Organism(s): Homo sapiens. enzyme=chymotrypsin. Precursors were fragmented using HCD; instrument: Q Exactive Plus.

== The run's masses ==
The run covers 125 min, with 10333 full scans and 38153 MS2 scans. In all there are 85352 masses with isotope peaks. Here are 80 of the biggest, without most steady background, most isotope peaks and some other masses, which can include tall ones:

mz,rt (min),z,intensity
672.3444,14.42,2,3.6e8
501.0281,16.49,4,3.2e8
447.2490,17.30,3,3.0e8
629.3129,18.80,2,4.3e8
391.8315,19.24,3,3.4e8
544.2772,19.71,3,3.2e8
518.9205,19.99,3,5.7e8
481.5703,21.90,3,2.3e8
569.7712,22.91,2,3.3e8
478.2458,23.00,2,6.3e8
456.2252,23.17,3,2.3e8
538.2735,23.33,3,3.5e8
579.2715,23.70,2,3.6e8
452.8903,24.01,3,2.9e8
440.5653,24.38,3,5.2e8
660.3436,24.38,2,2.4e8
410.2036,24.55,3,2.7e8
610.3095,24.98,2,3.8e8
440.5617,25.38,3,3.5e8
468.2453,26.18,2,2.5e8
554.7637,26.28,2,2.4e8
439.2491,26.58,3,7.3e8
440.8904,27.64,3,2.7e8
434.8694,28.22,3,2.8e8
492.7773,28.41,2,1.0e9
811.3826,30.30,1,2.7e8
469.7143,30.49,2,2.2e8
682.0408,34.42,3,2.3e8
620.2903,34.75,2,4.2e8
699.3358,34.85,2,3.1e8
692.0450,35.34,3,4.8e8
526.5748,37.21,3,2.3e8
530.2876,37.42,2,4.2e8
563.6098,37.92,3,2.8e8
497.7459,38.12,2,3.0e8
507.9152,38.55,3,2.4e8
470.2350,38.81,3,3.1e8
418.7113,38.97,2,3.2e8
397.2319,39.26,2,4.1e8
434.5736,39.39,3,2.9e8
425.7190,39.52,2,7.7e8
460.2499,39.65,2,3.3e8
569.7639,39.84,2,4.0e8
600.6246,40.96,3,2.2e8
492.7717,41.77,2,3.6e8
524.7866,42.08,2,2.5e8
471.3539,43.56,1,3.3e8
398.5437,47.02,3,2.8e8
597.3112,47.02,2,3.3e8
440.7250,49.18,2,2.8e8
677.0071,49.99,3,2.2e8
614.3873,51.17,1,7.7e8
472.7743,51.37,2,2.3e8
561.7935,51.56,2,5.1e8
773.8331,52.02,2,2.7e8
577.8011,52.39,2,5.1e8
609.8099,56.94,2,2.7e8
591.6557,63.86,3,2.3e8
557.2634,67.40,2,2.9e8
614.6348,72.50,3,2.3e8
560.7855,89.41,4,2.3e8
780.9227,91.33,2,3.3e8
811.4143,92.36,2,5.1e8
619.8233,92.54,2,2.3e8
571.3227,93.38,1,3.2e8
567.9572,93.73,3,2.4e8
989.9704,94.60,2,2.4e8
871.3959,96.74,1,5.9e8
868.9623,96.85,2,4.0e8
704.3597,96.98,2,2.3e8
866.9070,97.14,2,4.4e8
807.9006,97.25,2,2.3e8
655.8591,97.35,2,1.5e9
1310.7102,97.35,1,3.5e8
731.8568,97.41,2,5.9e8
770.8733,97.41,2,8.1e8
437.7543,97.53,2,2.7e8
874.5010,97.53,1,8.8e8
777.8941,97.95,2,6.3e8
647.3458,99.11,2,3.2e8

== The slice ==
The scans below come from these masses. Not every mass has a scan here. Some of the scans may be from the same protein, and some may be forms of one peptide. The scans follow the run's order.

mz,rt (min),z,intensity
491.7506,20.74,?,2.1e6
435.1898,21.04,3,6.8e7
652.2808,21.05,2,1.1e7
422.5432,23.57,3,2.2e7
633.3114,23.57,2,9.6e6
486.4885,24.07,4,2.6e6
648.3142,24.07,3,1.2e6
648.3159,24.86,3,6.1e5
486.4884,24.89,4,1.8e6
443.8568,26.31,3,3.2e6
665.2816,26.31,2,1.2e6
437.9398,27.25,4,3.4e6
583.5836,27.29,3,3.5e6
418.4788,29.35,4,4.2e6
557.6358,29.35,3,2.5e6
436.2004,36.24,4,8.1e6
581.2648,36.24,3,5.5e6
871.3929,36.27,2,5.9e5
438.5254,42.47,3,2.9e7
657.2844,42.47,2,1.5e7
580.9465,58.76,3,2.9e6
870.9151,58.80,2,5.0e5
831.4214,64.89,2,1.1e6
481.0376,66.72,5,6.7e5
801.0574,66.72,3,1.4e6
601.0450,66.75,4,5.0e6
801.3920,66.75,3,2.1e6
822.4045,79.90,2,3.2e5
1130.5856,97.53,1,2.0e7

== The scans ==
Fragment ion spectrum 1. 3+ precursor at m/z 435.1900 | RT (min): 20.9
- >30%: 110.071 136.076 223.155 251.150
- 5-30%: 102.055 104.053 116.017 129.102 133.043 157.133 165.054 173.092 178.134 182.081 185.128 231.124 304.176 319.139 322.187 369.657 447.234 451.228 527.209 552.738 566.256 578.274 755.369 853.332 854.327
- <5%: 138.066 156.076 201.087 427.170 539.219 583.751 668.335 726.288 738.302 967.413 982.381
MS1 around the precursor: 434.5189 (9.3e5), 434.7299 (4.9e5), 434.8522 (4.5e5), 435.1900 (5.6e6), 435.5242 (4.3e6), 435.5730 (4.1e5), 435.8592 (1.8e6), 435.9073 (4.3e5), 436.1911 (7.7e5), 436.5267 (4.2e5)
Proposed sequence: HLAEDC[Carbamidomethyl]MKHY
Confidence: 99%
Alternative assignments: none
Protein: Syntaxin-binding protein 1 (STXBP1, P61764)
Peak assignments: 182.08 = y1, 319.14 = y2, 447.23 = y3, 578.27 = y4, 738.30 = y5, 369.66 = y5++, 853.33 = y6, 427.17 = y6++, 982.38 = y7, 527.21 = y8++, 583.75 = y9++, 251.15 = b2, 322.19 = b3, 451.23 = b4, 566.26 = b5, 726.29 = b6, 304.18 = b3-H2O, 967.41 = b8-H2O, 552.74 = b9-H2O++, 223.16 = a2, 157.13 = LA-CO internal, 173.09 = AE-CO internal, 185.13 = LA internal, 201.09 = AE internal, 102.06 = E immonium, 104.05 = M immonium, 110.07 = H immonium, 133.04 = C(cam) immonium, 136.08 = Y immonium

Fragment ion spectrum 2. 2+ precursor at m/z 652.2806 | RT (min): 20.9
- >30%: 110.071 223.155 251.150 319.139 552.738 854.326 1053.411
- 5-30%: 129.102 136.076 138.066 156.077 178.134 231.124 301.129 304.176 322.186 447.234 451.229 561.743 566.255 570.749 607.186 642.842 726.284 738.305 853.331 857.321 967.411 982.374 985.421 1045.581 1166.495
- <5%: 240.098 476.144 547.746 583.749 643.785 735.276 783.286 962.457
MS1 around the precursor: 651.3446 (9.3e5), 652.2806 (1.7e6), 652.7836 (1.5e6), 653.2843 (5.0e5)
The same neutral mass as scan 1, at another charge and at about the same time. Recurring here: scan 1's b5, b6, y2, y3, y5, y6, y7 and y9++.
Proposed sequence: HLAEDC[Carbamidomethyl]MKHY
Confidence: 99%
Alternative assignments: none
Protein: Syntaxin-binding protein 1 (STXBP1, P61764)
Peak assignments: 319.14 = y2, 447.23 = y3, 738.31 = y5, 853.33 = y6, 982.37 = y7, 1053.41 = y8, 1166.50 = y9, 583.75 = y9++, 251.15 = b2, 322.19 = b3, 451.23 = b4, 566.26 = b5, 726.28 = b6, 857.32 = b7, 985.42 = b8, 561.74 = b9++, 301.13 = y2-H2O, 304.18 = b3-H2O, 967.41 = b8-H2O, 552.74 = b9-H2O++, 223.16 = a2, 476.14 = AEDC[Carbamidomethyl] internal, 110.07 = H immonium, 136.08 = Y immonium

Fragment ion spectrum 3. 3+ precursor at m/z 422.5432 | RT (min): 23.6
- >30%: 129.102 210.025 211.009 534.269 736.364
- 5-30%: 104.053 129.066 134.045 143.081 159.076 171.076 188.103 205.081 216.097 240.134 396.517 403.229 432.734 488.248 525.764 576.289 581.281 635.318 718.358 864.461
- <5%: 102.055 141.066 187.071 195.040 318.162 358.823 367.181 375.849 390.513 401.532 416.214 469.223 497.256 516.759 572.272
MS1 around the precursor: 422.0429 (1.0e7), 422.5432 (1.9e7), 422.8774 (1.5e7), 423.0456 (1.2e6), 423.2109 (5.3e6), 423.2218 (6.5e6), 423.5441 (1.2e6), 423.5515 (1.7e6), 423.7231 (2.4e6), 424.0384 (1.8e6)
Proposed sequence: NTGEKTTMRDL
Confidence: 99%
Alternative assignments: none
Protein: Syntaxin-binding protein 1 (STXBP1, P61764)
Peak assignments: 403.23 = y3, 534.27 = y4, 635.32 = y5, 318.16 = y5++, 736.36 = y6, 864.46 = y7, 432.73 = y7++, 497.26 = y8++, 525.76 = y9++, 576.29 = y10++, 216.10 = b2, 718.36 = y6-H2O, 488.25 = y8-H2O++, 516.76 = y9-H2O++, 188.10 = a2, 416.21 = TGEK internal, 102.06 = E immonium, 104.05 = M immonium

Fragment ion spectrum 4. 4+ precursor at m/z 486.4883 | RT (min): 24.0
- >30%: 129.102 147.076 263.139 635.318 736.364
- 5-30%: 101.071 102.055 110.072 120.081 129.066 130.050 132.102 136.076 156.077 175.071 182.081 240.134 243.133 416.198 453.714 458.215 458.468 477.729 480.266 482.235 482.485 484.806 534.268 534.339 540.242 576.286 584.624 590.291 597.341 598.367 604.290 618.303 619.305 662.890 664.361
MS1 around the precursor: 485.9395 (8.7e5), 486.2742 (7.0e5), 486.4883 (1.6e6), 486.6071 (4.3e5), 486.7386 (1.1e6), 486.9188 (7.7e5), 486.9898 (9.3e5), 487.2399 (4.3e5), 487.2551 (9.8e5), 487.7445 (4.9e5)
Relative to scan 3, this peptide measures about 677.32 Da heavier. The peaks in common include scan 3's y4, y5, y6 and y10++.
Proposed sequence: SSSKRMN[Deamidated]TGEKTTMRDL
Confidence: 95%
Alternative assignments: none
Protein: Syntaxin-binding protein 1 (STXBP1, P61764)
Peak assignments: 132.10 = y1, 534.27 = y4, 635.32 = y5, 736.36 = y6, 576.29 = y10++, 590.29 = y15+++, 619.31 = y16+++, 175.07 = b2, 540.24 = b10++, 604.29 = b11++, 147.08 = a2, 482.24 = p-NH3++++, 102.06 = E immonium, 482.49 = p-NH3++++ isotope

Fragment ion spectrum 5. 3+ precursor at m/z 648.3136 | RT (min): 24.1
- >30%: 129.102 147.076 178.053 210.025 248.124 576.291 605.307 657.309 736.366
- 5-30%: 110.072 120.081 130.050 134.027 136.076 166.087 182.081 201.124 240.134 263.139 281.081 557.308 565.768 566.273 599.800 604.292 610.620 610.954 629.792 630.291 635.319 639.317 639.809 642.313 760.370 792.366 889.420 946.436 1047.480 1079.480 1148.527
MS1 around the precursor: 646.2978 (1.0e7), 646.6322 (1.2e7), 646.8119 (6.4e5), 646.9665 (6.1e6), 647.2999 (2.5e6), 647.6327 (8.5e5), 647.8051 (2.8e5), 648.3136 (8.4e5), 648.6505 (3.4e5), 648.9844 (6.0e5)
Same neutral mass as scan 4, in a different charge state and at about the same time. Shared peaks include scan 4's b11++, y5, y6 and y10++.
Proposed sequence: SSSKRMN[Deamidated]TGEKTTMRDL
Confidence: 90%
Alternative assignments: none
Protein: Syntaxin-binding protein 1 (STXBP1, P61764)
Peak assignments: 635.32 = y5, 736.37 = y6, 576.29 = y10++, 792.37 = b7, 1079.48 = b10, 604.29 = b11++, 147.08 = a2, 642.31 = p-H2O+++

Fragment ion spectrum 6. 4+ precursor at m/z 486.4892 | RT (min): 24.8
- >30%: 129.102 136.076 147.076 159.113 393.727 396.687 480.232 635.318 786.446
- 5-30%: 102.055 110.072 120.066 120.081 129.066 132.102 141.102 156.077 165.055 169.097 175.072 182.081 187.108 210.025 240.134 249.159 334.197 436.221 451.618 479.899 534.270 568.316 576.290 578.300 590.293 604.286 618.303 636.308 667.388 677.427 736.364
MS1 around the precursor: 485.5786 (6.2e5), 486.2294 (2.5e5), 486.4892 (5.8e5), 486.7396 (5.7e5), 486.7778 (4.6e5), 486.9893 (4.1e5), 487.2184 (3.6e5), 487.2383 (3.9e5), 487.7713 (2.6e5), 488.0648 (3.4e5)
The same precursor as scan 4. The peaks in common include scan 4's b2, b11++, y1, y4, y5, y6, y10++ and y15+++.
Proposed sequence: SSSKRMN[Deamidated]TGEKTTMRDL
Confidence: 85%
Alternative assignments: none
Protein: Syntaxin-binding protein 1 (STXBP1, P61764)
Peak assignments: 132.10 = y1, 534.27 = y4, 635.32 = y5, 736.36 = y6, 576.29 = y10++, 590.29 = y15+++, 175.07 = b2, 396.69 = b7++, 604.29 = b11++, 147.08 = a2, 102.06 = E immonium

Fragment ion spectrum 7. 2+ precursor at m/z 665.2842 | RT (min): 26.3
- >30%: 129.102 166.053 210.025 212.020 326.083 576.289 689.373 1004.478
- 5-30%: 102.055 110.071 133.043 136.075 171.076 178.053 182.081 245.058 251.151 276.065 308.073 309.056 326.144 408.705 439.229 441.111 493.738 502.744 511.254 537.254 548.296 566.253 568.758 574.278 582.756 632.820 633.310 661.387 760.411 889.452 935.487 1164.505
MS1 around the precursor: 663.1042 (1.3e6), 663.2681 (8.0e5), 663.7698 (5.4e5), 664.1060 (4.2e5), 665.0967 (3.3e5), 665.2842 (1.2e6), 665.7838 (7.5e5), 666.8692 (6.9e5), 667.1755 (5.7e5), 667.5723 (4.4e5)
Proposed sequence: STHLHLAEDC[Carbamidomethyl]M[Oxidation]
Confidence: 99%
Alternative assignments: none
Protein: Syntaxin-binding protein 1 (STXBP1, P61764)
Peak assignments: 166.05 = y1, 326.08 = y2, 441.11 = y3, 326.14 = b3, 439.23 = b4, 576.29 = b5, 689.37 = b6, 760.41 = b7, 889.45 = b8, 1004.48 = b9, 502.74 = b9++, 1164.51 = b10, 582.76 = b10++, 308.07 = y2-H2O, 171.08 = b2-H2O, 493.74 = b9-H2O++, 548.30 = a5, 251.15 = HL internal, 276.07 = DC[Carbamidomethyl] internal, 102.06 = E immonium, 110.07 = H immonium, 133.04 = C(cam) immonium

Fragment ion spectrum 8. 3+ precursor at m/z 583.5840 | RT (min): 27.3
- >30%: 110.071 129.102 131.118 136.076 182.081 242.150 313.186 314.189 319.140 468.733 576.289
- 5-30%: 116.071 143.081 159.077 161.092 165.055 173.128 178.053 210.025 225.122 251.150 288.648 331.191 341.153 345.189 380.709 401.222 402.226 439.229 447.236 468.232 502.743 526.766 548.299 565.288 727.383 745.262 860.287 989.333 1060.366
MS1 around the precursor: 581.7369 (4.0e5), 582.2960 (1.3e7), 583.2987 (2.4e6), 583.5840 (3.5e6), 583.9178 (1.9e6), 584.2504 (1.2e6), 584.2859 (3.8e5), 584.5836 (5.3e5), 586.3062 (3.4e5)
Compared with scan 7, this peptide measures about 419.18 Da heavier. Shared peaks include scan 7's b4, b5 and b9++. Shifted by that mass: that scan's y2 to 745.26 (y5 here), y3 to 860.29 (y6 here).
Proposed sequence: STHLHLAEDC[Trioxidation]M[Oxidation]KHY
Confidence: 90%
Alternative assignments: none
Protein: Syntaxin-binding protein 1 (STXBP1, P61764)
Peak assignments: 182.08 = y1, 319.14 = y2, 447.24 = y3, 745.26 = y5, 860.29 = y6, 989.33 = y7, 1060.37 = y8, 439.23 = b4, 576.29 = b5, 288.65 = b5++, 345.19 = b6++, 380.71 = b7++, 502.74 = b9++, 161.09 = a2, 251.15 = HL internal, 110.07 = H immonium, 136.08 = Y immonium

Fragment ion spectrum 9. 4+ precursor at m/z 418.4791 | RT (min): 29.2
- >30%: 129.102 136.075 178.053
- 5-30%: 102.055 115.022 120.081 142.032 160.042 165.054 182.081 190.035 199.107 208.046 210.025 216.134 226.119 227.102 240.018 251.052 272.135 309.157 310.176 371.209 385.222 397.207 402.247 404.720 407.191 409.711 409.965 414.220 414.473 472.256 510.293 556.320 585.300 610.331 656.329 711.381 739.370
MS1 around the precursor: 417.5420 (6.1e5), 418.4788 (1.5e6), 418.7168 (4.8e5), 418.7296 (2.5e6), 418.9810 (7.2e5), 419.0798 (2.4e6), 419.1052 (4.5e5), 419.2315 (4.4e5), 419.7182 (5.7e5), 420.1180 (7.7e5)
Proposed sequence: KKMPQYQKELSKY
Confidence: 90%
Alternative assignments: none
Protein: Syntaxin-binding protein 1 (STXBP1, P61764)
Peak assignments: 182.08 = y1, 310.18 = y2, 397.21 = y3, 199.11 = y3++, 510.29 = y4, 129.10 = b2++, 585.30 = y9-NH3++, 371.21 = b3-NH3, 414.22 = p-NH3++++, 102.06 = E immonium, 136.08 = Y immonium, 414.47 = p-NH3++++ isotope

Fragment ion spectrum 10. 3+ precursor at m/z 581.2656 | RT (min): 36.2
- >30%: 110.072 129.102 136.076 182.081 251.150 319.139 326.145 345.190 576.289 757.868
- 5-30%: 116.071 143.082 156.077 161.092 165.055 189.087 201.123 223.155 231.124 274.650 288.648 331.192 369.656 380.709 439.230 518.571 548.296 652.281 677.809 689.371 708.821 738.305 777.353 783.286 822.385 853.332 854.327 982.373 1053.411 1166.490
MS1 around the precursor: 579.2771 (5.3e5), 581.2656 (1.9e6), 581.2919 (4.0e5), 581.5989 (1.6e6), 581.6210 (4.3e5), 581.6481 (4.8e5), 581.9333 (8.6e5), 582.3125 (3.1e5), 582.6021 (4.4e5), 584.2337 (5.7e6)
Compared with scan 1, this peptide measures about 438.23 Da heavier. Shared peaks include scan 1's y1, y2, y5, y5++, y6 and y7. Shifted by that mass: that scan's b2 to 689.37 (b6 here).
Proposed sequence: STHLHLAEDC[Carbamidomethyl]MKHY
Confidence: 99%
Alternative assignments: none
Protein: Syntaxin-binding protein 1 (STXBP1, P61764)
Peak assignments: 182.08 = y1, 319.14 = y2, 738.31 = y5, 369.66 = y5++, 853.33 = y6, 982.37 = y7, 1053.41 = y8, 1166.49 = y9, 652.28 = y10++, 708.82 = y11++, 777.35 = y12++, 518.57 = y12+++, 189.09 = b2, 326.15 = b3, 439.23 = b4, 576.29 = b5, 288.65 = b5++, 689.37 = b6, 345.19 = b6++, 380.71 = b7++, 161.09 = a2, 548.30 = a5, 223.16 = HL-CO internal, 251.15 = HL internal, 110.07 = H immonium, 136.08 = Y immonium

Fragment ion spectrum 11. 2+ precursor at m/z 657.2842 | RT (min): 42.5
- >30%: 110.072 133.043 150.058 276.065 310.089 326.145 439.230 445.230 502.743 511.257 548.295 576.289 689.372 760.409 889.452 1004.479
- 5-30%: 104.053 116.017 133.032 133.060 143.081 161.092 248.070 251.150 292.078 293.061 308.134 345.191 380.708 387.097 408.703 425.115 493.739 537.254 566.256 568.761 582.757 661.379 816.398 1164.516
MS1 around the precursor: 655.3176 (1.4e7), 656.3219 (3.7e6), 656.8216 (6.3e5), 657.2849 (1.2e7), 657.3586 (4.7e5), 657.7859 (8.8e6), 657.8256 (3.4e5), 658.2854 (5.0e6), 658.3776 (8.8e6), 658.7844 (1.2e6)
Relative to scan 7, the neutral mass is about 16.00 Da lighter. The peaks in common include that scan's b5, b6, b7, b8, b9, b9++, b10 and b10++. Shifted by that mass: that scan's y1 to 150.06, y2 to 310.09, y3 to 425.12.
Proposed sequence: STHLHLAEDC[Carbamidomethyl]M
Confidence: 99%
Alternative assignments: none
Protein: Syntaxin-binding protein 1 (STXBP1, P61764)
Peak assignments: 150.06 = y1, 310.09 = y2, 425.12 = y3, 326.15 = b3, 439.23 = b4, 576.29 = b5, 689.37 = b6, 345.19 = b6++, 760.41 = b7, 380.71 = b7++, 889.45 = b8, 445.23 = b8++, 1004.48 = b9, 502.74 = b9++, 1164.52 = b10, 582.76 = b10++, 292.08 = y2-H2O, 308.13 = b3-H2O, 493.74 = b9-H2O++, 161.09 = a2, 548.30 = a5, 661.38 = a6, 248.07 = DC[Carbamidomethyl]-CO internal, 251.15 = HL internal, 276.07 = DC[Carbamidomethyl] internal, 104.05 = M immonium, 110.07 = H immonium, 133.04 = C(cam) immonium

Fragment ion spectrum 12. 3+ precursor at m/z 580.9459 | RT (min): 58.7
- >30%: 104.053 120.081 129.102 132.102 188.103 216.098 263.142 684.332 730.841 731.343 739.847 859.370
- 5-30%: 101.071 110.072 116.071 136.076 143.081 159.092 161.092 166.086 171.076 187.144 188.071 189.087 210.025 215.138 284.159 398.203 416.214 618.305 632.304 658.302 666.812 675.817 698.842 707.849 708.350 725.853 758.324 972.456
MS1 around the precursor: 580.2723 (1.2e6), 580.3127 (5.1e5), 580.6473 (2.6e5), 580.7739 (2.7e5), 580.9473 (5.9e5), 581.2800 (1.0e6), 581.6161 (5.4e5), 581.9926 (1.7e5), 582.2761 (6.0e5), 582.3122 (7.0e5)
Proposed sequence: NTGEKTTM[Oxidation]RDLSQML
Confidence: 90%
Alternative assignments: none
Protein: Syntaxin-binding protein 1 (STXBP1, P61764)
Peak assignments: 132.10 = y1, 263.14 = y2, 216.10 = b2, 632.30 = b11++, 675.82 = b12++, 739.85 = b13++, 725.85 = y12-H2O++, 666.81 = b12-H2O++, 730.84 = b13-H2O++, 188.10 = a2, 416.21 = TGEK internal, 101.07 = Q immonium, 104.05 = M immonium, 731.34 = b13-H2O++ isotope

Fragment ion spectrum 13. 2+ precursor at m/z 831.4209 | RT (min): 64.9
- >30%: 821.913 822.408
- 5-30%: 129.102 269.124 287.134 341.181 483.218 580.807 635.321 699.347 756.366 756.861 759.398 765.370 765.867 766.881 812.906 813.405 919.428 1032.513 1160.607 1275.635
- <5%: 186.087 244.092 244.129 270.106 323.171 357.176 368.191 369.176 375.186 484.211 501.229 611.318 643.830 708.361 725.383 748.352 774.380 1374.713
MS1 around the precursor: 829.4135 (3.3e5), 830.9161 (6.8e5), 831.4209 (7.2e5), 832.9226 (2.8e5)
Proposed sequence: QGTVDKLC[Carbamidomethyl]RVEQDL with an M+1 precursor
Confidence: 99%
Alternative assignments: none
Protein: Syntaxin-binding protein 1 (STXBP1, P61764)
Peak assignments: 375.19 = y3, 759.40 = y6, 919.43 = y7, 1032.51 = y8, 1160.61 = y9, 580.81 = y9++, 1275.64 = y10, 1374.71 = y11, 186.09 = b2, 287.13 = b3, 501.23 = b5, 643.83 = b11++, 765.37 = b13++, 357.18 = y3-H2O, 269.12 = b3-H2O, 270.11 = b3-NH3, 368.19 = b4-H2O, 369.18 = b4-NH3, 483.22 = b5-H2O, 611.32 = b6-H2O, 725.38 = b7-NH3, 635.32 = b11-NH3++, 699.35 = b12-NH3++, 756.37 = b13-H2O++, 756.86 = b13-NH3++, 821.91 = p-H2O++, 822.41 = p-NH3++, 244.09 = QD internal, 244.13 = DK internal, 765.87 = b13++ isotope

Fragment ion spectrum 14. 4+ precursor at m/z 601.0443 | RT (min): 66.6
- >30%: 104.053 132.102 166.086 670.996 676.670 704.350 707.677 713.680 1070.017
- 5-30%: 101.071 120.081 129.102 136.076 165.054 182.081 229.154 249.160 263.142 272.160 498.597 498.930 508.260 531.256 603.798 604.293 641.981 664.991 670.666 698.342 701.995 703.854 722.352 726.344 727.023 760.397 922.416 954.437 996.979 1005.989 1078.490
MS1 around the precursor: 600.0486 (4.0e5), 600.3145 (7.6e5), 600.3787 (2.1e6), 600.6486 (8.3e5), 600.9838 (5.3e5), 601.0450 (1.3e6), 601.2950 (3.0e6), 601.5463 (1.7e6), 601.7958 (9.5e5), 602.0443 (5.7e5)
Against scan 12, this peptide measures about 660.33 Da heavier. Shared peaks include that scan's y1 and y2. Moved by the same mass, divided by the ion's charge: scan 12's b12++ to 1005.99 (b18++ here), b13++ to 1070.02 (b19++ here).
Proposed sequence: SSSKRMNTGEKTTMRDLSQML
Confidence: 90%
Alternative assignments: none
Protein: Syntaxin-binding protein 1 (STXBP1, P61764)
Peak assignments: 132.10 = y1, 263.14 = y2, 1078.49 = b10, 603.80 = b11++, 604.29 = b16+++, 641.98 = b17+++, 1005.99 = b18++, 671.00 = b18+++, 1070.02 = b19++, 713.68 = b19+++, 996.98 = b18-H2O++, 101.07 = Q immonium, 104.05 = M immonium

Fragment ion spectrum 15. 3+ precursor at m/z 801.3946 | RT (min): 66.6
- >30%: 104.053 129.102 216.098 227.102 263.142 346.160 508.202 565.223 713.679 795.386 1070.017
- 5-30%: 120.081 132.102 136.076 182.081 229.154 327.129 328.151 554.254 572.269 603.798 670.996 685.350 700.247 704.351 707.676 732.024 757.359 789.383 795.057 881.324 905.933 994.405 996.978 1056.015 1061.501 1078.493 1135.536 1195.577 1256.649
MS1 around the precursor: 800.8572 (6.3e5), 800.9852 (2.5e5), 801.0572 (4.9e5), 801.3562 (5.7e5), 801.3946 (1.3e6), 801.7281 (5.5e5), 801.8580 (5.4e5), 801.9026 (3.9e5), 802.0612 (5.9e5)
Proposed sequence: SSSKRMNTGEKTTMRDLSQML with an M+1 precursor
Confidence: 90%
Alternative assignments: none
Protein: Syntaxin-binding protein 1 (STXBP1, P61764)
Peak assignments: 132.10 = y1, 263.14 = y2, 1195.58 = y10, 1078.49 = b10, 603.80 = b11++, 905.93 = b16++, 1070.02 = b19++, 1135.54 = b20++, 996.98 = b18-H2O++, 1061.50 = b19-NH3++, 795.06 = p-H2O+++, 795.39 = p-NH3+++, 104.05 = M immonium

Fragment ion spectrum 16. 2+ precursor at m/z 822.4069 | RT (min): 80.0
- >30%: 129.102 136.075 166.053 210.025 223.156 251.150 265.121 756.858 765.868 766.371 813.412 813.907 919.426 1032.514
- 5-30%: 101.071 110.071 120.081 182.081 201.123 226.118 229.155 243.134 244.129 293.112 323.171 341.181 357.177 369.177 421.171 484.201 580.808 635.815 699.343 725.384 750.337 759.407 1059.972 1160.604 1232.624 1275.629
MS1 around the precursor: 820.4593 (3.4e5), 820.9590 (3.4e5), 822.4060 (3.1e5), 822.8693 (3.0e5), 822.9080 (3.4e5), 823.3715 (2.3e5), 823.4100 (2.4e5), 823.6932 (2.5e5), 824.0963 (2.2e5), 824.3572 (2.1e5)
Proposed sequence: [Gln->pyro-Glu]-QGTVDKLC[Carbamidomethyl]RVEQDL
Confidence: 99%
Alternative assignments: none
Protein: Syntaxin-binding protein 1 (STXBP1, P61764)
Peak assignments: 759.41 = y6, 919.43 = y7, 1032.51 = y8, 1160.60 = y9, 580.81 = y9++, 1275.63 = y10, 369.18 = b4, 484.20 = b5, 725.38 = b7, 699.34 = b12++, 756.86 = b13++, 357.18 = y3-H2O, 341.18 = a4, 813.41 = p-H2O++, 813.91 = p-NH3++, 101.07 = Q immonium

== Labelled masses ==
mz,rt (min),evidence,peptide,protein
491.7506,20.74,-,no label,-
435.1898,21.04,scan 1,HLAEDC[Carbamidomethyl]MKHY,STXBP1
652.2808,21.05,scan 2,HLAEDC[Carbamidomethyl]MKHY,STXBP1
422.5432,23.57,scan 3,NTGEKTTMRDL,STXBP1
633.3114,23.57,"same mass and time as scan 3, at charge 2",NTGEKTTMRDL,STXBP1
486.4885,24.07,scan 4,SSSKRMN[Deamidated]TGEKTTMRDL,STXBP1
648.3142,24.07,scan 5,SSSKRMN[Deamidated]TGEKTTMRDL,STXBP1
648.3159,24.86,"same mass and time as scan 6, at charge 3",SSSKRMN[Deamidated]TGEKTTMRDL,STXBP1
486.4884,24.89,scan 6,SSSKRMN[Deamidated]TGEKTTMRDL,STXBP1
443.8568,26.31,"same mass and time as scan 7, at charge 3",STHLHLAEDC[Carbamidomethyl]M[Oxidation],STXBP1
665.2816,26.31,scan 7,STHLHLAEDC[Carbamidomethyl]M[Oxidation],STXBP1
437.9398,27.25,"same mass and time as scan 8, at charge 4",STHLHLAEDC[Trioxidation]M[Oxidation]KHY,STXBP1
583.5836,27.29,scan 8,STHLHLAEDC[Trioxidation]M[Oxidation]KHY,STXBP1
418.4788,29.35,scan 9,KKMPQYQKELSKY,STXBP1
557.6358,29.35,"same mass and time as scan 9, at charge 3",KKMPQYQKELSKY,STXBP1
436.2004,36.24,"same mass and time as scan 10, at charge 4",STHLHLAEDC[Carbamidomethyl]MKHY,STXBP1
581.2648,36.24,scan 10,STHLHLAEDC[Carbamidomethyl]MKHY,STXBP1
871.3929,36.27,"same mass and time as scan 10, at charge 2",STHLHLAEDC[Carbamidomethyl]MKHY,STXBP1
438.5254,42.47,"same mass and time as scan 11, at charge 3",STHLHLAEDC[Carbamidomethyl]M,STXBP1
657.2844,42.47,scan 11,STHLHLAEDC[Carbamidomethyl]M,STXBP1
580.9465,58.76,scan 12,NTGEKTTM[Oxidation]RDLSQML,STXBP1
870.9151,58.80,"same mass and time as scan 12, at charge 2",NTGEKTTM[Oxidation]RDLSQML,STXBP1
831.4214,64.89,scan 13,QGTVDKLC[Carbamidomethyl]RVEQDL with an M+1 precursor,STXBP1
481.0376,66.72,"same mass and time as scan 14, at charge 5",SSSKRMNTGEKTTMRDLSQML,STXBP1
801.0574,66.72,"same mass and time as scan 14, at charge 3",SSSKRMNTGEKTTMRDLSQML,STXBP1
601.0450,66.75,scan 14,SSSKRMNTGEKTTMRDLSQML,STXBP1
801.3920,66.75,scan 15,SSSKRMNTGEKTTMRDLSQML with an M+1 precursor,STXBP1
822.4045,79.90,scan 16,[Gln->pyro-Glu]-QGTVDKLC[Carbamidomethyl]RVEQDL,STXBP1
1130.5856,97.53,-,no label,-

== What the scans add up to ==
- Scans 1, 2, 3, 4, 5, 6, 7, 8, 9, 10, 11, 12, 13, 14, 15 and 16: 9 peptides of Syntaxin-binding protein 1 (STXBP1, P61764). These scans cover residues 311-372 of its 594 residues.